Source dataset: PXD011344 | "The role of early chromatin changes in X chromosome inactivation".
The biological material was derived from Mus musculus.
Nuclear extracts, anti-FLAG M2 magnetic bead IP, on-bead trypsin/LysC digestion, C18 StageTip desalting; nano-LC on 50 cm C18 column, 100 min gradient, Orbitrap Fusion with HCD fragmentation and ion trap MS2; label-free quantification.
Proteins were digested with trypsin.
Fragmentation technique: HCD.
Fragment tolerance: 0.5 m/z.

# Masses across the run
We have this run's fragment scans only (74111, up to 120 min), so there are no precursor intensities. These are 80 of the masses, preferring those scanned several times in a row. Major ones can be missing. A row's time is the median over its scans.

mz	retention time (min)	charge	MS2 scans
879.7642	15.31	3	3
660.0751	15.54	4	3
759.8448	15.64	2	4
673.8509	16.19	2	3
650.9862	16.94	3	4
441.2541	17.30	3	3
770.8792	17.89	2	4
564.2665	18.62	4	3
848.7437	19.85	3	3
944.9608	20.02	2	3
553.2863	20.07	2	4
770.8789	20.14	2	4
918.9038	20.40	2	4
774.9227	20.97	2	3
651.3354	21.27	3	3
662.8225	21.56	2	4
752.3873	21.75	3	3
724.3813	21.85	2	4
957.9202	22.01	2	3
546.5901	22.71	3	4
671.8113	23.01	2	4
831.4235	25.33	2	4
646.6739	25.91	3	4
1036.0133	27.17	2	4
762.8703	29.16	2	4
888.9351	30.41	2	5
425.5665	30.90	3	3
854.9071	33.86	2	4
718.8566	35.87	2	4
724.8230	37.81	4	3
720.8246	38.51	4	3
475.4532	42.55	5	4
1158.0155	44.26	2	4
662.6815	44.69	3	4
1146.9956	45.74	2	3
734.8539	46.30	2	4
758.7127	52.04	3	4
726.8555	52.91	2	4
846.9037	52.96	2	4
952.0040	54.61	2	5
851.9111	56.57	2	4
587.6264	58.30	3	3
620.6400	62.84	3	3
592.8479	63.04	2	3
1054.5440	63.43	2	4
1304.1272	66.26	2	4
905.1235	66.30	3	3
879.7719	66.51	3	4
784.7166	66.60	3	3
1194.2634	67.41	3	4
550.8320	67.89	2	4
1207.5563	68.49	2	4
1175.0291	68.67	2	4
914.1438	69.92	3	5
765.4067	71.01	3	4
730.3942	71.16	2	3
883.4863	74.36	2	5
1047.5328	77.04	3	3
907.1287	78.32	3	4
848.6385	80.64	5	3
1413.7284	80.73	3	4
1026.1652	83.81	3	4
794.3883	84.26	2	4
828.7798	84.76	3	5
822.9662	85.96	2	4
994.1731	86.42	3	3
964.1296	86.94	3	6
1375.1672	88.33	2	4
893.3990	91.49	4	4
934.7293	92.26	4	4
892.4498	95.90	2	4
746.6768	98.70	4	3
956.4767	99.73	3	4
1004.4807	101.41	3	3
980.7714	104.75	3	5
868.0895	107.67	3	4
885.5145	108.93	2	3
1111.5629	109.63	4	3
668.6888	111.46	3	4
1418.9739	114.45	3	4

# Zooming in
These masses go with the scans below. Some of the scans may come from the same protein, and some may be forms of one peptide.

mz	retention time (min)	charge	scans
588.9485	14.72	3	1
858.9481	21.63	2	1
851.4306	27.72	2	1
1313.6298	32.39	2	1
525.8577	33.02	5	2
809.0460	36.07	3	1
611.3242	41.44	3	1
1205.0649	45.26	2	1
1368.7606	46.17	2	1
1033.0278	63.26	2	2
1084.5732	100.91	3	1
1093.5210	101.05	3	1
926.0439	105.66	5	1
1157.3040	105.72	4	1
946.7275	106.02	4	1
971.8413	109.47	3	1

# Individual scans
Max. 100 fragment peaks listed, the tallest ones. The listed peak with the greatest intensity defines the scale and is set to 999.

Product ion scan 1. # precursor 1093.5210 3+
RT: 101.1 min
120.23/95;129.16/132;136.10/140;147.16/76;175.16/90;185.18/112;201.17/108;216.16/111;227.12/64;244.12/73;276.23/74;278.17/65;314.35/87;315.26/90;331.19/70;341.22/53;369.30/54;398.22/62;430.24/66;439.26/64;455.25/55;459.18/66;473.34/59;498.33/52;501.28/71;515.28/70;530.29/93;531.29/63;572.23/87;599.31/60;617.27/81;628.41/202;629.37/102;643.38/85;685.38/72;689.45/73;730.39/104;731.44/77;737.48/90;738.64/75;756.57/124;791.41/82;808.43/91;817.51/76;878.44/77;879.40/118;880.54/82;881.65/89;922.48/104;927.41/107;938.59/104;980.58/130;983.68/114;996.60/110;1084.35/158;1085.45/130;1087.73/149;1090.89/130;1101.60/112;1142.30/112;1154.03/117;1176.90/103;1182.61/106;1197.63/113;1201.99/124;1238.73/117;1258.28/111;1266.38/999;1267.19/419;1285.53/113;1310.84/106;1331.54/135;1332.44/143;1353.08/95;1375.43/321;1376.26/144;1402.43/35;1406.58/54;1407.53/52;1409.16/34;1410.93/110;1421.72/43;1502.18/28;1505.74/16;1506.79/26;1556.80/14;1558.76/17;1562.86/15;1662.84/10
Best hit: NTDQASMPENTVAQKLCHLLGMNVMEFTR [90%]
From: Myosin-10 (Myh10, Q61879)
Matched peaks:
- 1266.38: y(22)++
- 1375.43: y(24)++
- 1084.35: y(9)
- 1331.54: y(23)++ or a(13)
- 1085.45: y(9) iso1
- 879.40: y(7)-NH3
- 983.68: y(26)+++
- 1197.63: y(10)
- 216.16: b(2)
- 1410.93: y(25)++
- 1310.84: y(11)
- 730.39: b(7)-H2O
- 120.23: imm(F)
- 530.29: b(5)
- 808.43: b(15)++
- 175.16: y(1)
- 880.54: y(7)-NH3 iso1
- 617.27: b(6)
- 878.44: y(7)-H2O
- 276.23: y(2)
- 331.19: b(3)
- 459.18: b(4)
- 1502.18: b(27)++

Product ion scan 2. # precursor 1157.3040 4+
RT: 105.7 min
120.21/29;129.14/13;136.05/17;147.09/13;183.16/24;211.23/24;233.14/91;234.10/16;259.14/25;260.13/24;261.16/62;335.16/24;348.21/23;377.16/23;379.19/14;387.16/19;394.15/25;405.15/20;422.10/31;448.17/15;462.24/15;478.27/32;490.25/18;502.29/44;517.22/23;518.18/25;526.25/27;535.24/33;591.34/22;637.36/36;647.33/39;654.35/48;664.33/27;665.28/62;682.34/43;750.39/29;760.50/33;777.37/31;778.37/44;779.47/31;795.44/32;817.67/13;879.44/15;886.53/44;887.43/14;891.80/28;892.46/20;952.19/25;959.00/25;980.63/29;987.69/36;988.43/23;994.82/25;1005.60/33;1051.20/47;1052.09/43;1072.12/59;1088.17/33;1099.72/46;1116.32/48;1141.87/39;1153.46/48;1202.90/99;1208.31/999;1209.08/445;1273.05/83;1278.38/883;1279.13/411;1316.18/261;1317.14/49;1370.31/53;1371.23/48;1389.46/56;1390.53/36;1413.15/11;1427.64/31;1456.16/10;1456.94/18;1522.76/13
Best hit: FLSNGYIPIPGQQDKDNFQETMEAMHIMGFSHEEILSMLK [99%]
From: Myosin-10 (Myh10, Q61879)
Matched peaks:
- 1208.31: y(31)+++
- 1278.38: y(33)+++
- 233.14: a(2)
- 261.16: b(2)
- 665.28: b(6)-NH3
- 1099.72: y(9)
- 886.53: y(15)++
- 778.37: b(7)-NH3
- 502.29: b(5)-NH3
- 682.34: b(6)
- 1005.60: b(9)
- 478.27: y(4)
- 795.44: b(7)
- 777.37: b(7)-H2O
- 664.33: b(6)-H2O
- 988.43: b(9)-NH3
- 348.21: b(3)
- 591.34: y(5)
- 892.46: b(8)
- 136.05: imm(Y)
- 462.24: b(4)
- 147.09: y(1)

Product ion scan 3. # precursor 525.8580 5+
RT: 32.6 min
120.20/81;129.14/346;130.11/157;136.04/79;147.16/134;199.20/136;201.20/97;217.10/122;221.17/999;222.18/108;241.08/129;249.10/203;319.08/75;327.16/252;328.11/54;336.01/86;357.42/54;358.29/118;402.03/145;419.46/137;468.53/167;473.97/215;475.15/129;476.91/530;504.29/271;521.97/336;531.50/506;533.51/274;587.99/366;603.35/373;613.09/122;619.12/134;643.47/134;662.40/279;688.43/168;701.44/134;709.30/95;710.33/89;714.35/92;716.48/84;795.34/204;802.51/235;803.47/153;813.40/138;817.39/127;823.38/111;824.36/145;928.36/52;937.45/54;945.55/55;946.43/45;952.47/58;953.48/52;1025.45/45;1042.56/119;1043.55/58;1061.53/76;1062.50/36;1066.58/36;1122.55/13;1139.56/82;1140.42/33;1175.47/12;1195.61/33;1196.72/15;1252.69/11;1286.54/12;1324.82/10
Best hit: KMQAHIQDLEEQLDEEEGARQK [99%]
From: Myosin-10 (Myh10, Q61879)
Matched peaks:
- 476.91: b(8)++
- 531.50: y(9)++
- 587.99: y(10)++
- 129.14: y(1)-H2O
- 662.40: b(11)++
- 533.51: b(9)++
- 473.97: y(8)++
- 688.43: y(6)
- 419.46: b(7)++
- 147.16: y(1)
- 817.39: y(7)
- 709.30: b(6)
- 716.48: y(12)++
- 1061.53: y(9)
- 952.47: b(8)
- 928.36: y(8)-H2O

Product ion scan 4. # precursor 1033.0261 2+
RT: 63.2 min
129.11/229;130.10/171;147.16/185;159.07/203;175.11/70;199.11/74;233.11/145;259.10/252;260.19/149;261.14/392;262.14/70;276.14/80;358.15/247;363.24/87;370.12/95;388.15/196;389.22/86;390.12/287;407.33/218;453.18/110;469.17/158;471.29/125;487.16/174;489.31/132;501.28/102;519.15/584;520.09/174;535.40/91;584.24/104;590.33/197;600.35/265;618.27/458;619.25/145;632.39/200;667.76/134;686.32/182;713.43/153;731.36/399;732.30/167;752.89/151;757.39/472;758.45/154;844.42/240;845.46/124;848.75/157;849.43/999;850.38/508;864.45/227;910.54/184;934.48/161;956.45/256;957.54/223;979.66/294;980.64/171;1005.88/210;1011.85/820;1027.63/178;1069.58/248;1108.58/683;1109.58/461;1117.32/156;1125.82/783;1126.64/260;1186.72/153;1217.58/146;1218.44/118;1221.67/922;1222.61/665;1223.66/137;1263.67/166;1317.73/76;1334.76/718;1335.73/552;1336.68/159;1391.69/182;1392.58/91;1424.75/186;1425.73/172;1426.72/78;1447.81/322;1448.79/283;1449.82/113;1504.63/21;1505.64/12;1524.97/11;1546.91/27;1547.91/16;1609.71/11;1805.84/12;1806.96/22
Best hit: MEEEVLLLEDQNSKFIK [99%]
From: Myosin-10 (Myh10, Q61879)
Matched peaks:
- 1221.67: y(10)
- 1334.76: y(11)
- 1108.58: y(9)
- 1222.61: y(10) iso1
- 519.15: b(4)
- 1335.73: y(11) iso1
- 1109.58: y(9) iso1
- 618.27: b(5)
- 731.36: b(6)
- 261.14: b(2)
- 1447.81: y(12)
- 979.66: y(8)
- 390.12: b(3)
- 1448.79: y(12) iso1
- 600.35: b(5)-H2O
- 844.42: b(7)
- 129.11: y(1)-H2O
- 864.45: y(7)
- 957.54: b(8)
- 407.33: y(3)
- 590.33: a(5)
- 147.16: y(1)
- 520.09: b(4) iso1
- 980.64: y(8) iso1
- 732.30: b(6) iso1
- 713.43: b(6)-H2O
- 260.19: y(2)
- 619.25: b(5) iso1
- 233.11: a(2)
- 845.46: b(7) iso1
- 501.28: b(4)-H2O
- 535.40: y(4)
- 1317.73: y(11)-NH3
- 1546.91: y(13)
- 1547.91: y(13) iso1
- 1805.84: b(15)

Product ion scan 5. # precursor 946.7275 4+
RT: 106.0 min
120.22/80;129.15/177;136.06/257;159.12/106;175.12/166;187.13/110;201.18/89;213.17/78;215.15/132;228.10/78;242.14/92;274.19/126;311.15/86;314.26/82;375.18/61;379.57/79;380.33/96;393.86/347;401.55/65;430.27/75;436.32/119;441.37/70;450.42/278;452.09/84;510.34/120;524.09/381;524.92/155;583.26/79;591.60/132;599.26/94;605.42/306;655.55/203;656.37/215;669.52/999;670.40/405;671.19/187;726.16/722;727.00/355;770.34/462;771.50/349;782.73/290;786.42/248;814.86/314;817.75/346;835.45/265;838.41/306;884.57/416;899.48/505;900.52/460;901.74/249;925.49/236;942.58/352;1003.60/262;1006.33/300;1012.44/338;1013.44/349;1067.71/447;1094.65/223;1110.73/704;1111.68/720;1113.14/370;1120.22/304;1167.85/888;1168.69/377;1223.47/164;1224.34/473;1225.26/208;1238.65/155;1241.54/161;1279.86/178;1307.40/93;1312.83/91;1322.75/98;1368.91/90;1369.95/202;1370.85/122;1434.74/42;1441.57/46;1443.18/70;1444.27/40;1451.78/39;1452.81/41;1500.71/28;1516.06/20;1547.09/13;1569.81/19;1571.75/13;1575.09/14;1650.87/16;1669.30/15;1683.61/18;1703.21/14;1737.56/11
Best hit: DERTFHIFYQLLSGAGEHLKSDLLLEGFN[Deamidated]NYR [70%] or DERTFHIFYQLLSGAGEHLKSDLLLEGFNN[Deamidated]YR [10%]
The doubt is over which residue is modified.
From: Myosin-10 (Myh10, Q61879)
Matched peaks (first sequence):
- 669.52: b(10)++ or y(17)+++
- 1167.85: y(21)++
- 726.16: b(11)++
- 899.48: b(7)
- 1224.34: y(22)++
- 1067.71: y(19)++
- 524.09: b(8)++
- 942.58: precursor-H2O++++
- 1013.44: y(8)
- 393.86: b(6)++
- 605.42: b(9)++
- 782.73: b(12)++
- 450.42: b(7)++
- 1003.60: y(17)++
- 136.06: imm(Y)
- 786.42: b(6)
- 1369.95: y(24)++
- 175.12: y(1)
- 201.18: b(3)++
- 452.09: y(3)
- 120.22: imm(F)
- 228.10: b(2)-NH3
- 1441.57: y(12)
- 1569.81: y(13)
- 1650.87: b(13)

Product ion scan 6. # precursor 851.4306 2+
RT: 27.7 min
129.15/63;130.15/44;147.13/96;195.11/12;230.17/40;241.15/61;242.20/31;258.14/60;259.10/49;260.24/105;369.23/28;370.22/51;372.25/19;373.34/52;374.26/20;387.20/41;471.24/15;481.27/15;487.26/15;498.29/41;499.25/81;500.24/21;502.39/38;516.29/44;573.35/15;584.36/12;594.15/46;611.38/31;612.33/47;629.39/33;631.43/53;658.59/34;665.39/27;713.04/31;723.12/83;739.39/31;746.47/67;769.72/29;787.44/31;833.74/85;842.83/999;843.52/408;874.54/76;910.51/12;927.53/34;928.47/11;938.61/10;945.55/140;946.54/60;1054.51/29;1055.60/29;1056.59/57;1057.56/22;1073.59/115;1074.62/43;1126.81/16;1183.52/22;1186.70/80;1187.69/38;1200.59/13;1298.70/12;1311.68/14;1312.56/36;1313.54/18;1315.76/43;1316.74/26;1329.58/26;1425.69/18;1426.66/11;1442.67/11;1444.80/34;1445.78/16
Best hit: QEEELQAKDEELLK [99%]
From: Myosin-10 (Myh10, Q61879)
Matched peaks:
- 842.83: precursor-H2O++
- 945.55: y(8)
- 1073.59: y(9)
- 260.24: y(2)
- 147.13: y(1)
- 723.12: y(12)++
- 499.25: b(4)-NH3
- 1186.70: y(10)
- 874.54: y(7)
- 746.47: y(6)
- 129.15: y(1)-H2O
- 241.15: b(2)-NH3
- 258.14: b(2)
- 946.54: y(8) iso1
- 1056.59: y(9)-NH3
- 631.43: y(5)
- 373.34: y(3)
- 370.22: b(3)-NH3
- 612.33: b(5)-NH3
- 516.29: b(4)
- 1074.62: y(9) iso1
- 1315.76: y(11)
- 498.29: b(4)-H2O
- 387.20: b(3)
- 230.17: a(2)
- 1187.69: y(10) iso1
- 502.39: y(4)
- 1312.56: b(11)-NH3
- 658.59: y(11)++
- 1444.80: y(12)
- 927.53: y(8)-H2O
- 629.39: b(5)
- 787.44: y(13)++
- 611.38: b(5)-H2O
- 739.39: b(6)-H2O
- 1055.60: y(9)-H2O
- 1054.51: b(9)-NH3
- 369.23: b(3)-H2O
- 1316.74: y(11) iso1
- 1329.58: b(11)
- 1057.56: y(9)-NH3 iso1
- 1183.52: b(10)-NH3
- 500.24: b(4)-NH3 iso1
- 1425.69: b(12)-NH3
- 1313.54: b(11)-NH3 iso1
- 1445.78: y(12) iso1
- 1200.59: b(10)
- 928.47: y(8)-H2O iso1
- 1442.67: b(12)
- 1426.66: b(12)-NH3 iso1

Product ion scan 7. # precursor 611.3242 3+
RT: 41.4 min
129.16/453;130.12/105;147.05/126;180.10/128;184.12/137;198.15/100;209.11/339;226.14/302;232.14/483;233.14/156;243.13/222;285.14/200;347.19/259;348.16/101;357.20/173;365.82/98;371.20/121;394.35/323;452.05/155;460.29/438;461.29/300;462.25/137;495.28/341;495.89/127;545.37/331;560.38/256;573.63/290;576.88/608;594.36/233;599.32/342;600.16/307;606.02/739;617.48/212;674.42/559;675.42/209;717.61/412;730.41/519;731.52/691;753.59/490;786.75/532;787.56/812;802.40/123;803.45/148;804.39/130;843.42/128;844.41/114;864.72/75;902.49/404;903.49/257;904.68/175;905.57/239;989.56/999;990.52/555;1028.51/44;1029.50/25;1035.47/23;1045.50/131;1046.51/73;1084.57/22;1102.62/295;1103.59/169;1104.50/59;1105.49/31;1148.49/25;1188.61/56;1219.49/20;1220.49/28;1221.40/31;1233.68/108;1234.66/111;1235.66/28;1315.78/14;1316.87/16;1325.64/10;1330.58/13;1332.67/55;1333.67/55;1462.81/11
Best hit: NKQEVMISDLEERLK [99%]
From: Myosin-10 (Myh10, Q61879)
Matched peaks:
- 989.56: y(8)
- 787.56: y(6)
- 731.52: y(12)++
- 674.42: y(5)
- 990.52: y(8) iso1
- 730.41: b(6)
- 129.16: y(1)-H2O
- 902.49: y(7)
- 599.32: b(5)
- 495.28: y(8)++
- 545.37: y(4)
- 394.35: y(6)++
- 226.14: b(2)-NH3
- 1102.62: y(9)
- 573.63: y(14)+++
- 903.49: y(7) iso1
- 243.13: b(2)
- 617.48: y(10)++
- 675.42: y(5) iso1
- 1103.59: y(9) iso1
- 452.05: y(7)++
- 1045.50: b(9)
- 843.42: b(7) or b(14)++
- 147.05: y(1)
- 371.20: b(3)
- 1233.68: y(10)
- 365.82: b(6)++
- 1046.51: b(9) iso1
- 1332.67: y(11)
- 1333.67: y(11) iso1
- 1028.51: b(9)-NH3
- 1029.50: b(9)-NH3 iso1
- 1084.57: y(9)-H2O

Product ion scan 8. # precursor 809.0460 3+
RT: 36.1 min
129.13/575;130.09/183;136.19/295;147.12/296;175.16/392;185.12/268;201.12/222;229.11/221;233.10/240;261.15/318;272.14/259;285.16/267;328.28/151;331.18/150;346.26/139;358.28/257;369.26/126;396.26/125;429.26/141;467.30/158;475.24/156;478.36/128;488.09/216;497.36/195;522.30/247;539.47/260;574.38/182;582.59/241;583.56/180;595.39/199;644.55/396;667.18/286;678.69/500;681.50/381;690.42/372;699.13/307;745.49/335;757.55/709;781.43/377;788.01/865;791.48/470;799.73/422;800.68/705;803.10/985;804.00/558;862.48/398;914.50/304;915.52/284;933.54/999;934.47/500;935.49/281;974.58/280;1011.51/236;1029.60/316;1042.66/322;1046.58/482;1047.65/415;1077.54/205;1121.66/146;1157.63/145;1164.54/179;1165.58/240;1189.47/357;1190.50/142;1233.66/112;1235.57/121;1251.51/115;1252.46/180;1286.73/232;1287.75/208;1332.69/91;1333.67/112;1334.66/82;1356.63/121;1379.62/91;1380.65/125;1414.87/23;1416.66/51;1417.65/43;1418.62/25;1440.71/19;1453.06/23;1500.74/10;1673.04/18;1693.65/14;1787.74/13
Best hit: LM[Oxidation]EDRIAECSSQLAEEEEKAK [99%]
From: Myosin-10 (Myh10, Q61879)
Matched peaks:
- 933.54: y(8)
- 803.10: precursor-H2O+++
- 129.13: y(1)-H2O
- 934.47: y(8) iso1
- 1046.58: y(9)
- 862.48: y(7)
- 681.50: b(12)-H2O++
- 690.42: b(12)++
- 261.15: b(2)
- 147.12: y(1)
- 974.58: b(8)
- 539.47: b(9)++
- 233.10: a(2)
- 201.12: y(2)-NH3
- 488.09: b(8)++
- 1077.54: b(9)
- 1164.54: b(10)
- 467.30: y(8)++
- 475.24: y(4)
- 328.28: y(3)-H2O
- 331.18: b(5)++
- 1157.63: y(10)-NH3
- 346.26: y(3)
- 1251.51: b(11)
- 1233.66: b(11)-H2O
- 1379.62: b(12)

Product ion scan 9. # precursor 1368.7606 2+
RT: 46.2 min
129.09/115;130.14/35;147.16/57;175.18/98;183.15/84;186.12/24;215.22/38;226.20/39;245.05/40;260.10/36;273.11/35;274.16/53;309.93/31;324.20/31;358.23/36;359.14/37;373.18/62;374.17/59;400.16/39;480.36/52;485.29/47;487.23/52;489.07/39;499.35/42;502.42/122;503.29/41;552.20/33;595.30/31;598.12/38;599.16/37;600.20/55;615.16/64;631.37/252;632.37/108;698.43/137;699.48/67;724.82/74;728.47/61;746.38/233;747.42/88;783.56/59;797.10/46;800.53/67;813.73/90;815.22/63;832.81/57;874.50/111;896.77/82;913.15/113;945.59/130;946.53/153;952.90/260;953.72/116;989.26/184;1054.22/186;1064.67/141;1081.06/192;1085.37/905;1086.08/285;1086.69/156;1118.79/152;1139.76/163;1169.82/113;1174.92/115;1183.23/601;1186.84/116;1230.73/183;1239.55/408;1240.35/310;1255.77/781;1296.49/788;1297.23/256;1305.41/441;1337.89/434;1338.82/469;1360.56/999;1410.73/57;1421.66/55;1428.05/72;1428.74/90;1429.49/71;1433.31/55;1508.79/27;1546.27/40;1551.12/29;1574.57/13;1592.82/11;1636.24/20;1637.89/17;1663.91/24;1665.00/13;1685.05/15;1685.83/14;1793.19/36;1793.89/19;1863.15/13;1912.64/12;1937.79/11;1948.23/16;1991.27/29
Compared with scan 6, this peptide measures about 1034.66 Da heavier. Shared peaks include that scan's y(2), y(3), y(4), y(5), y(6), y(7), y(8) and y(10). Moved by the same mass: that scan's b(3) to 1421.66 (b(12) here), b(5) to 1663.91 (b(14) here).
Best hit: VKPLLQVTRQEEELQAKDEELLK [99%]
From: Myosin-10 (Myh10, Q61879)
Matched peaks:
- 1360.56: precursor-NH3++
- 1239.55: b(21)++
- 631.37: y(5)
- 746.38: y(6)
- 945.59: y(8)
- 502.42: y(4)
- 1186.84: y(10)
- 129.09: y(1)-H2O
- 874.50: y(7)
- 632.37: y(5) iso1
- 747.42: y(6) iso1
- 896.77: b(15)++
- 373.18: y(3)
- 728.47: y(6)-H2O
- 147.16: y(1)
- 1421.66: b(12)
- 485.29: y(4)-NH3
- 503.29: y(4) iso1
- 260.10: y(2)
- 1991.27: b(17)
- 1663.91: b(14)
- 1665.00: b(14) iso1
- 1863.15: b(16)

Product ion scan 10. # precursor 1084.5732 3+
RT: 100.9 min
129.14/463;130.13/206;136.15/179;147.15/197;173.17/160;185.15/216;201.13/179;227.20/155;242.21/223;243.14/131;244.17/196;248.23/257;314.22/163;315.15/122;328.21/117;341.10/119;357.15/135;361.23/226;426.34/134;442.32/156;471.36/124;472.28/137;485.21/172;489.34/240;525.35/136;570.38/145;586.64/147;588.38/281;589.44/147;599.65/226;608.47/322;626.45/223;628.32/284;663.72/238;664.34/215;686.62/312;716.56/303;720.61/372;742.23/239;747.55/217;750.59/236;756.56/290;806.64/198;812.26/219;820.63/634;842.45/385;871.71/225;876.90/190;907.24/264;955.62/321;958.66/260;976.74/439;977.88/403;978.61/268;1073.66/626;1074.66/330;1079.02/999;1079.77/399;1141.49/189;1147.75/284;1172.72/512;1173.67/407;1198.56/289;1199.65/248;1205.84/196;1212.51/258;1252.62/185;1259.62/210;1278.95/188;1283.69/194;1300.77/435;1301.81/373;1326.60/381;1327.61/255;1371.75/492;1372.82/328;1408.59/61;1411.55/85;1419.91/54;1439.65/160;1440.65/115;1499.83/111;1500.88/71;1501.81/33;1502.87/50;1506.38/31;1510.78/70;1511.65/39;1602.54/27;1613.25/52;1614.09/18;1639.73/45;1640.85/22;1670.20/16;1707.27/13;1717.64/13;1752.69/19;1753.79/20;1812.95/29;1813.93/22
Best hit: KLDGE[Dehydrated]TTDLQDQIAELQAQVDELKVQLTK [50%] or KLDGET[Dehydrated]TDLQDQIAELQAQVDELKVQLTK [15%] or KLD[Dehydrated]GETTDLQDQIAELQAQVDELKVQLTK [15%] or KLDGETTD[Dehydrated]LQDQIAELQAQVDELKVQLTK [5%]
The doubt is over which residue is modified.
From: Myosin-10 (Myh10, Q61879)
Matched peaks (first sequence):
- 820.63: b(15)++
- 1073.66: y(9)
- 1172.72: y(10)
- 1371.75: y(12)
- 129.14: y(1)-H2O
- 976.74: b(18)++
- 1300.77: y(11)
- 1173.67: y(10) iso1
- 842.45: b(8)
- 1326.60: b(12)
- 1301.81: y(11) iso1
- 720.61: b(13)++
- 1074.66: y(9) iso1
- 1372.82: y(12) iso1
- 955.62: b(9)
- 686.62: y(12)++
- 716.56: y(6)
- 1198.56: b(11)
- 1147.75: b(21)++
- 588.38: y(5)
- 907.24: y(16)++
- 958.66: y(8)
- 1212.51: b(22)++
- 248.23: y(2)
- 1327.61: b(12) iso1
- 1199.65: b(11) iso1
- 489.34: y(4)
- 750.59: y(13)++
- 361.23: y(3)
- 871.71: y(15)++
- 626.45: b(6)
- 242.21: b(2)
- 1259.62: b(23)-H2O++
- 147.15: y(1)
- 1205.84: y(21)++
- 1283.69: y(11)-NH3
- 876.90: b(16)++
- 1439.65: b(13)
- 570.38: y(5)-H2O
- 472.28: y(4)-NH3
- 525.35: b(5)
- 357.15: b(3)
- 471.36: y(4)-H2O
- 1440.65: b(13) iso1
- 1499.83: y(13)
- 1500.88: y(13) iso1
- 1510.78: b(14)
- 1419.91: y(25)++
- 1502.87: b(27)++
- 1639.73: b(15)
- 1511.65: b(14) iso1
- 1812.95: y(16)
- 1640.85: b(15) iso1
- 1813.93: y(16) iso1

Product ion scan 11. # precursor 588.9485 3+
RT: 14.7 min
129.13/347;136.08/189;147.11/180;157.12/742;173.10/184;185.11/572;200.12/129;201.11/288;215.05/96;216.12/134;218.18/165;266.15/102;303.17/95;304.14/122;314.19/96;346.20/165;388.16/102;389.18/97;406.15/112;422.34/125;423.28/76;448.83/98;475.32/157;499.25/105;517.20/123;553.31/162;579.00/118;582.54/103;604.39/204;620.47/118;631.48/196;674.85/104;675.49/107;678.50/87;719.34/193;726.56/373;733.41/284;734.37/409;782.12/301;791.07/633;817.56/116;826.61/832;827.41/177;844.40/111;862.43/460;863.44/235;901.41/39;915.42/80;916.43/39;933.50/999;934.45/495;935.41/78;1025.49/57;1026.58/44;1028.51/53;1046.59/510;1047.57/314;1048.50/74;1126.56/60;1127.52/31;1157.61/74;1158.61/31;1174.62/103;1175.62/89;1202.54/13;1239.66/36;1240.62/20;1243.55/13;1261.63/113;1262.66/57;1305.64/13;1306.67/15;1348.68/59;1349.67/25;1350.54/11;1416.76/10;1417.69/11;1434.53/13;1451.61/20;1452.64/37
Against scan 8, this peptide measures about 660.29 Da lighter. Shared peaks include scan 8's y(1), y(3), y(4), y(7), y(8) and y(9). Shifted by that mass: scan 8's b(8) to 314.19 (b(3) here), b(12) to 719.34 (b(7) here).
Best hit: IAECSSQLAEEEEKAK [99%]
From: Myosin-10 (Myh10, Q61879)
Matched peaks:
- 933.50: y(8)
- 826.61: y(15)++
- 157.12: a(2)
- 791.07: y(14)++
- 185.11: b(2)
- 1046.59: y(9)
- 934.45: y(8) iso1
- 862.43: y(7)
- 726.56: y(13)++
- 129.13: y(1)-H2O
- 1047.57: y(9) iso1
- 782.12: y(14)-H2O++
- 201.11: y(2)-NH3
- 733.41: y(6)
- 863.44: y(7) iso1
- 604.39: y(5)
- 631.48: y(11)++
- 719.34: b(7)
- 147.11: y(1)
- 218.18: y(2)
- 346.20: y(3)
- 475.32: y(4)
- 517.20: b(10)++
- 579.00: y(10)-H2O++
- 817.56: y(15)-H2O++
- 1261.63: y(11)
- 844.40: y(7)-H2O
- 674.85: y(12)++
- 1174.62: y(10)
- 314.19: b(3)
- 1175.62: y(10) iso1
- 1157.61: y(10)-NH3
- 1348.68: y(12)
- 1262.66: y(11) iso1
- 1028.51: y(9)-H2O
- 1158.61: y(10)-NH3 iso1
- 1349.67: y(12) iso1
- 1451.61: y(13)

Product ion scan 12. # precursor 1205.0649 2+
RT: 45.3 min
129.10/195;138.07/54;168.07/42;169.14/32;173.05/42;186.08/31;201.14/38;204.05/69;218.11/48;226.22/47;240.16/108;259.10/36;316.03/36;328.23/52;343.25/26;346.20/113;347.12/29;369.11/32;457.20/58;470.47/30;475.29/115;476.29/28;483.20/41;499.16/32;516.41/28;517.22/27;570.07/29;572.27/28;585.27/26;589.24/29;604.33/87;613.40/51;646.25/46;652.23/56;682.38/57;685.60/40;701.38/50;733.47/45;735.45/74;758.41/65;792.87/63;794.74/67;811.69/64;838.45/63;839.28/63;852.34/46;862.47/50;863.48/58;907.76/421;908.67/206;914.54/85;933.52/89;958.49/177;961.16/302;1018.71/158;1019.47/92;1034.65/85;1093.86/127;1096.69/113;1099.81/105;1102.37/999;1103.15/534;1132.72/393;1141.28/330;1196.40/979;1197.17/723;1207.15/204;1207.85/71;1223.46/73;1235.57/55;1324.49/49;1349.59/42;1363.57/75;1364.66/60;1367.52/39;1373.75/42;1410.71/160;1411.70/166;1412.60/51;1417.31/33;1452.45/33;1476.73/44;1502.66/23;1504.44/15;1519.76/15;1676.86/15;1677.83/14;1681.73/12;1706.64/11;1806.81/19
Compared with scan 8, this peptide measures about 16.00 Da lighter. Shared peaks include that scan's y(4), y(7) and y(8). Moved by the same mass: scan 8's b(8) to 958.49, b(11) to 1235.57, b(12) to 1363.57.
Best hit: LMEDRIAECSSQLAEEEEKAK [99%]
From: Myosin-10 (Myh10, Q61879)
Matched peaks:
- 1196.40: precursor-H2O++
- 961.16: y(17)++
- 129.10: y(1)-H2O
- 958.49: b(8)
- 1018.71: y(18)++
- 475.29: y(4)
- 1096.69: b(19)++
- 346.20: a(3) or y(3)
- 933.52: y(8)
- 604.33: y(5)
- 1363.57: b(12)
- 758.41: b(6)
- 1364.66: b(12) iso1
- 457.20: y(4)-H2O
- 1235.57: b(11)
- 328.23: y(3)-H2O
- 862.47: y(7)
- 218.11: y(2)
- 733.47: y(6)
- 1476.73: b(13)
- 201.14: y(2)-NH3
- 476.29: y(4) iso1
- 1676.86: b(15)
- 1519.76: a(14)
- 1677.83: b(15) iso1

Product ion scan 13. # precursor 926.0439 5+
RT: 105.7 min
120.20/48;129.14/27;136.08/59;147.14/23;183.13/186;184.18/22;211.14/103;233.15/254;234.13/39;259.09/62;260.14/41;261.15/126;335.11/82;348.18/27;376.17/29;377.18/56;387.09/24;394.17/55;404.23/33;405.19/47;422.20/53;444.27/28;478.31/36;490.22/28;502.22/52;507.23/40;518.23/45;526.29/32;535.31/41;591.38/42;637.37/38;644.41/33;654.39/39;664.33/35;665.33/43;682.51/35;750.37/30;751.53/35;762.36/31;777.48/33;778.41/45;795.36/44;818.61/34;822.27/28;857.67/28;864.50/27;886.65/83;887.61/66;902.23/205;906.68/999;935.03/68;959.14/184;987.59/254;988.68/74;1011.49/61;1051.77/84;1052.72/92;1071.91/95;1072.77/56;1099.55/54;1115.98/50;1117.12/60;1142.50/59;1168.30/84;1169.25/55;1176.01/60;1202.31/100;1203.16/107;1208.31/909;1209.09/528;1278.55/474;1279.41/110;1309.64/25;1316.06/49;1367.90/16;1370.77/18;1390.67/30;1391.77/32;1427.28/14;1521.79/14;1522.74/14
The same neutral mass as scan 2, in a different charge state and at about the same time. The peaks in common include scan 2's b(6), b(7), y(1), y(4), y(5), y(9), y(15)++ and y(31)+++.
Best hit: FLSNGYIPIPGQQDKDNFQETMEAMHIMGFSHEEILSMLK [99%]
From: Myosin-10 (Myh10, Q61879)
Matched peaks:
- 1208.31: y(31)+++
- 987.59: b(9)-H2O or y(17)++
- 233.15: a(2)
- 261.15: b(2)
- 1202.31: y(31)-H2O+++ or y(31)-NH3+++
- 1168.30: y(20)++
- 886.65: y(15)++
- 136.08: imm(Y)
- 1142.50: b(11)-NH3
- 1099.55: y(9)
- 502.22: b(5)-NH3
- 778.41: b(7)-NH3
- 795.36: b(7)
- 665.33: b(6)-NH3
- 591.38: y(5)
- 478.31: y(4)
- 664.33: b(6)-H2O
- 682.51: b(6)
- 777.48: b(7)-H2O
- 1391.77: y(12) iso1
- 1390.67: y(12)
- 444.27: b(4)-H2O
- 129.14: y(1)-H2O
- 348.18: b(3)
- 147.14: y(1)
- 1521.79: y(13)
- 1522.74: y(13) iso1

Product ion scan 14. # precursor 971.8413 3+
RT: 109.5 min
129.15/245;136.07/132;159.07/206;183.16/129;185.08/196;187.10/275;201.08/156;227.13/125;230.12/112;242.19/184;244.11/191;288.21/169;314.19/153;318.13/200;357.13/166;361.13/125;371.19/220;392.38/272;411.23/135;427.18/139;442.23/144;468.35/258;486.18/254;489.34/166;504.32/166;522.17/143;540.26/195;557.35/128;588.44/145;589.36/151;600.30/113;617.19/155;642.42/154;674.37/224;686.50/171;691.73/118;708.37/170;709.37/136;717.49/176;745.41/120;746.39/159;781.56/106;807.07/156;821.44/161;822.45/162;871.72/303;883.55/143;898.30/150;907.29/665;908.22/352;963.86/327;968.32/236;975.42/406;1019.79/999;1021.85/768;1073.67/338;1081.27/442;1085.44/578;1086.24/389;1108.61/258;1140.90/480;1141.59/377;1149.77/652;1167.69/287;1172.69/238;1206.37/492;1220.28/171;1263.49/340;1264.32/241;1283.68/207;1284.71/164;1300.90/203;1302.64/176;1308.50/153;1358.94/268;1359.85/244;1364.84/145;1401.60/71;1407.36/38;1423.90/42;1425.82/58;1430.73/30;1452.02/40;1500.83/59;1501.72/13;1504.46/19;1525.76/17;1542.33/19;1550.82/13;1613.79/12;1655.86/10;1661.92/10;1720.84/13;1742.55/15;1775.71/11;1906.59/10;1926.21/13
Best hit: GETTDLQDQIAELQAQVDELKVQLTK [99%]
From: Myosin-10 (Myh10, Q61879)
Matched peaks:
- 907.29: y(16)++
- 1085.44: y(19)++
- 1263.49: y(22)++
- 1073.67: y(9)
- 963.86: y(17)++
- 871.72: y(15)++ or b(16)++
- 187.10: b(2)
- 486.18: b(5)-H2O
- 129.15: y(1)-H2O
- 1172.69: y(10)
- 371.19: b(4)-H2O
- 1283.68: y(11)-NH3 or b(12)-H2O
- 159.07: a(2)
- 1300.90: y(11)
- 686.50: y(12)++
- 288.21: b(3)
- 489.34: y(4)
- 504.32: b(5)
- 807.07: y(14)++
- 617.19: b(6)
- 589.36: a(6)
- 588.44: y(5)
- 361.13: y(3) or a(4)
- 745.41: b(7)
- 230.12: y(2)-H2O
- 1926.21: y(17)
- 1613.79: b(15)

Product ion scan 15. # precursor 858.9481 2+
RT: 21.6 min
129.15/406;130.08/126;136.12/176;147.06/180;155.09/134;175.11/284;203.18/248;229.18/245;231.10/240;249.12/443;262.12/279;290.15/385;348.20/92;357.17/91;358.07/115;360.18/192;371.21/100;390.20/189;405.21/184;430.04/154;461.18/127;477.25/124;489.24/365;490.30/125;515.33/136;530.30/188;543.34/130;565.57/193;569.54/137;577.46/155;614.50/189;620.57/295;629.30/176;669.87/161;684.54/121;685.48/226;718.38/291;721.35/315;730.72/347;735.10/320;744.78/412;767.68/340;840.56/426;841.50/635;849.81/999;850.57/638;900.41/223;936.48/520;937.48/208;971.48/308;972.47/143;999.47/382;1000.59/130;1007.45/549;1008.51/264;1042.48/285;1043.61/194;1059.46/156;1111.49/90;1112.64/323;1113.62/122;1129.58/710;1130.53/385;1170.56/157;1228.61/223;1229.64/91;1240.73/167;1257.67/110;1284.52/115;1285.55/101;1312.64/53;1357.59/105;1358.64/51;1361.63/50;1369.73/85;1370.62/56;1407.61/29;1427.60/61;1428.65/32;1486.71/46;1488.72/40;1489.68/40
Best hit: TFVEKLVQEQGSHSK [99%]
From: Myosin-10 (Myh10, Q61879)
Matched peaks:
- 849.81: precursor-H2O++
- 249.12: b(2)
- 129.15: y(1)-H2O
- 999.47: y(9)
- 1112.64: y(10)
- 735.10: y(13)++
- 718.38: b(6)
- 231.10: b(2)-H2O
- 685.48: y(12)++
- 900.41: y(8)
- 147.06: y(1)
- 1240.73: y(11)
- 577.46: a(5)
- 515.33: y(5)
- 1000.59: y(9) iso1
- 477.25: b(4)
- 1113.62: y(10) iso1
- 371.21: y(3)
- 348.20: b(3)
- 1369.73: y(12)
- 1370.62: y(12) iso1

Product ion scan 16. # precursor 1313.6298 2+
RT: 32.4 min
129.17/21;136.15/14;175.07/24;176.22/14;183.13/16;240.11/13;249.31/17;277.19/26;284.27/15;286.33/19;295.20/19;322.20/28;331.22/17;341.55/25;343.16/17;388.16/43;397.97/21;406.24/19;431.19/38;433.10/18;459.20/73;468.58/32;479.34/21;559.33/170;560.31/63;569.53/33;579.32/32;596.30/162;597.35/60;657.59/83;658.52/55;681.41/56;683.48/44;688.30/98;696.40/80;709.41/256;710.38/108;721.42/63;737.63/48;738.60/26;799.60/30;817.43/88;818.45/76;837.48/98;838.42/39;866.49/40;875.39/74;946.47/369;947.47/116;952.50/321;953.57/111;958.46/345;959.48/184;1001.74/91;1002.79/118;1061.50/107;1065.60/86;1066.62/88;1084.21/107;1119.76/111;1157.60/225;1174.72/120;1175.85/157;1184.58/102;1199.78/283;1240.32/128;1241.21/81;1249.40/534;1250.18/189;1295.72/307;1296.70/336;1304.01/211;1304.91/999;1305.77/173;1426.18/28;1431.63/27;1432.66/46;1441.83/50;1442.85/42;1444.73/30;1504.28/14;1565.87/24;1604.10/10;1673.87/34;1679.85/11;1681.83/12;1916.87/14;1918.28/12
Best hit: KMQAHIQDLEEQLDEEEGARQK at M+1 [80%]
From: Myosin-10 (Myh10, Q61879), if the peptide is right
Matched peaks:
- 1249.40: y(21)++
- 946.47: y(8)
- 952.50: b(8)
- 709.41: b(6)
- 1157.60: y(10)-NH3
- 1304.01: precursor-H2O++
- 559.33: y(5)
- 596.30: b(5)
- 1240.32: b(21)++ or y(21)-H2O++
- 1174.72: y(10) or y(20)-H2O++
- 947.47: y(8) iso1
- 1119.76: y(19)++
- 953.57: b(8) iso1
- 710.38: b(6) iso1
- 1084.21: y(18)++
- 1061.50: y(9)
- 688.30: y(6)
- 837.48: b(7)
- 817.43: y(7)
- 1065.60: b(9)
- 459.20: b(4)
- 560.31: y(5) iso1
- 597.35: b(5) iso1
- 681.41: a(6)
- 388.16: b(3)
- 838.42: b(7) iso1
- 1673.87: y(14)
- 579.32: b(5)-NH3
- 1431.63: y(12)
- 129.17: y(1)-H2O
- 1916.87: y(16)
- 1679.85: b(14)

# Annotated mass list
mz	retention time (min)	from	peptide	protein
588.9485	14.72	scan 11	IAECSSQLAEEEEKAK	Myh10
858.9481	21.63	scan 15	TFVEKLVQEQGSHSK	Myh10
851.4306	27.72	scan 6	QEEELQAKDEELLK	Myh10
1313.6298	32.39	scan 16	KMQAHIQDLEEQLDEEEGARQK at M+1 (uncertain)	Myh10, if the peptide is right
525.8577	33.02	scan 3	KMQAHIQDLEEQLDEEEGARQK	Myh10
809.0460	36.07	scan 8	LM[Oxidation]EDRIAECSSQLAEEEEKAK	Myh10
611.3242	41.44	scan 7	NKQEVMISDLEERLK	Myh10
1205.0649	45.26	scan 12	LMEDRIAECSSQLAEEEEKAK	Myh10
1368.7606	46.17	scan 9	VKPLLQVTRQEEELQAKDEELLK	Myh10
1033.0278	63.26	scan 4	MEEEVLLLEDQNSKFIK	Myh10
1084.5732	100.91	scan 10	KLDGE[Dehydrated]TTDLQDQIAELQAQVDELKVQLTK (site uncertain)	Myh10
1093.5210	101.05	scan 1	NTDQASMPENTVAQKLCHLLGMNVMEFTR	Myh10
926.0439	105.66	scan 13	FLSNGYIPIPGQQDKDNFQETMEAMHIMGFSHEEILSMLK	Myh10
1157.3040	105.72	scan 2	FLSNGYIPIPGQQDKDNFQETMEAMHIMGFSHEEILSMLK	Myh10
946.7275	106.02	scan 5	DERTFHIFYQLLSGAGEHLKSDLLLEGFN[Deamidated]NYR (site uncertain)	Myh10
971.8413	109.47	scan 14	GETTDLQDQIAELQAQVDELKVQLTK	Myh10

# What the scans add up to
- Scans 1, 2, 3, 4, 5, 6, 7, 8, 9, 10, 11, 12, 13, 14 and 15: 13 peptides of Myosin-10 (Myh10, Q61879). These scans cover residues 277-348, 366-394, 548-562, 841-863, 947-968, 983-999, 1003-1023, 1030-1044 and 1059-1087 of its 1976 residues. Scan 16 may belong here too.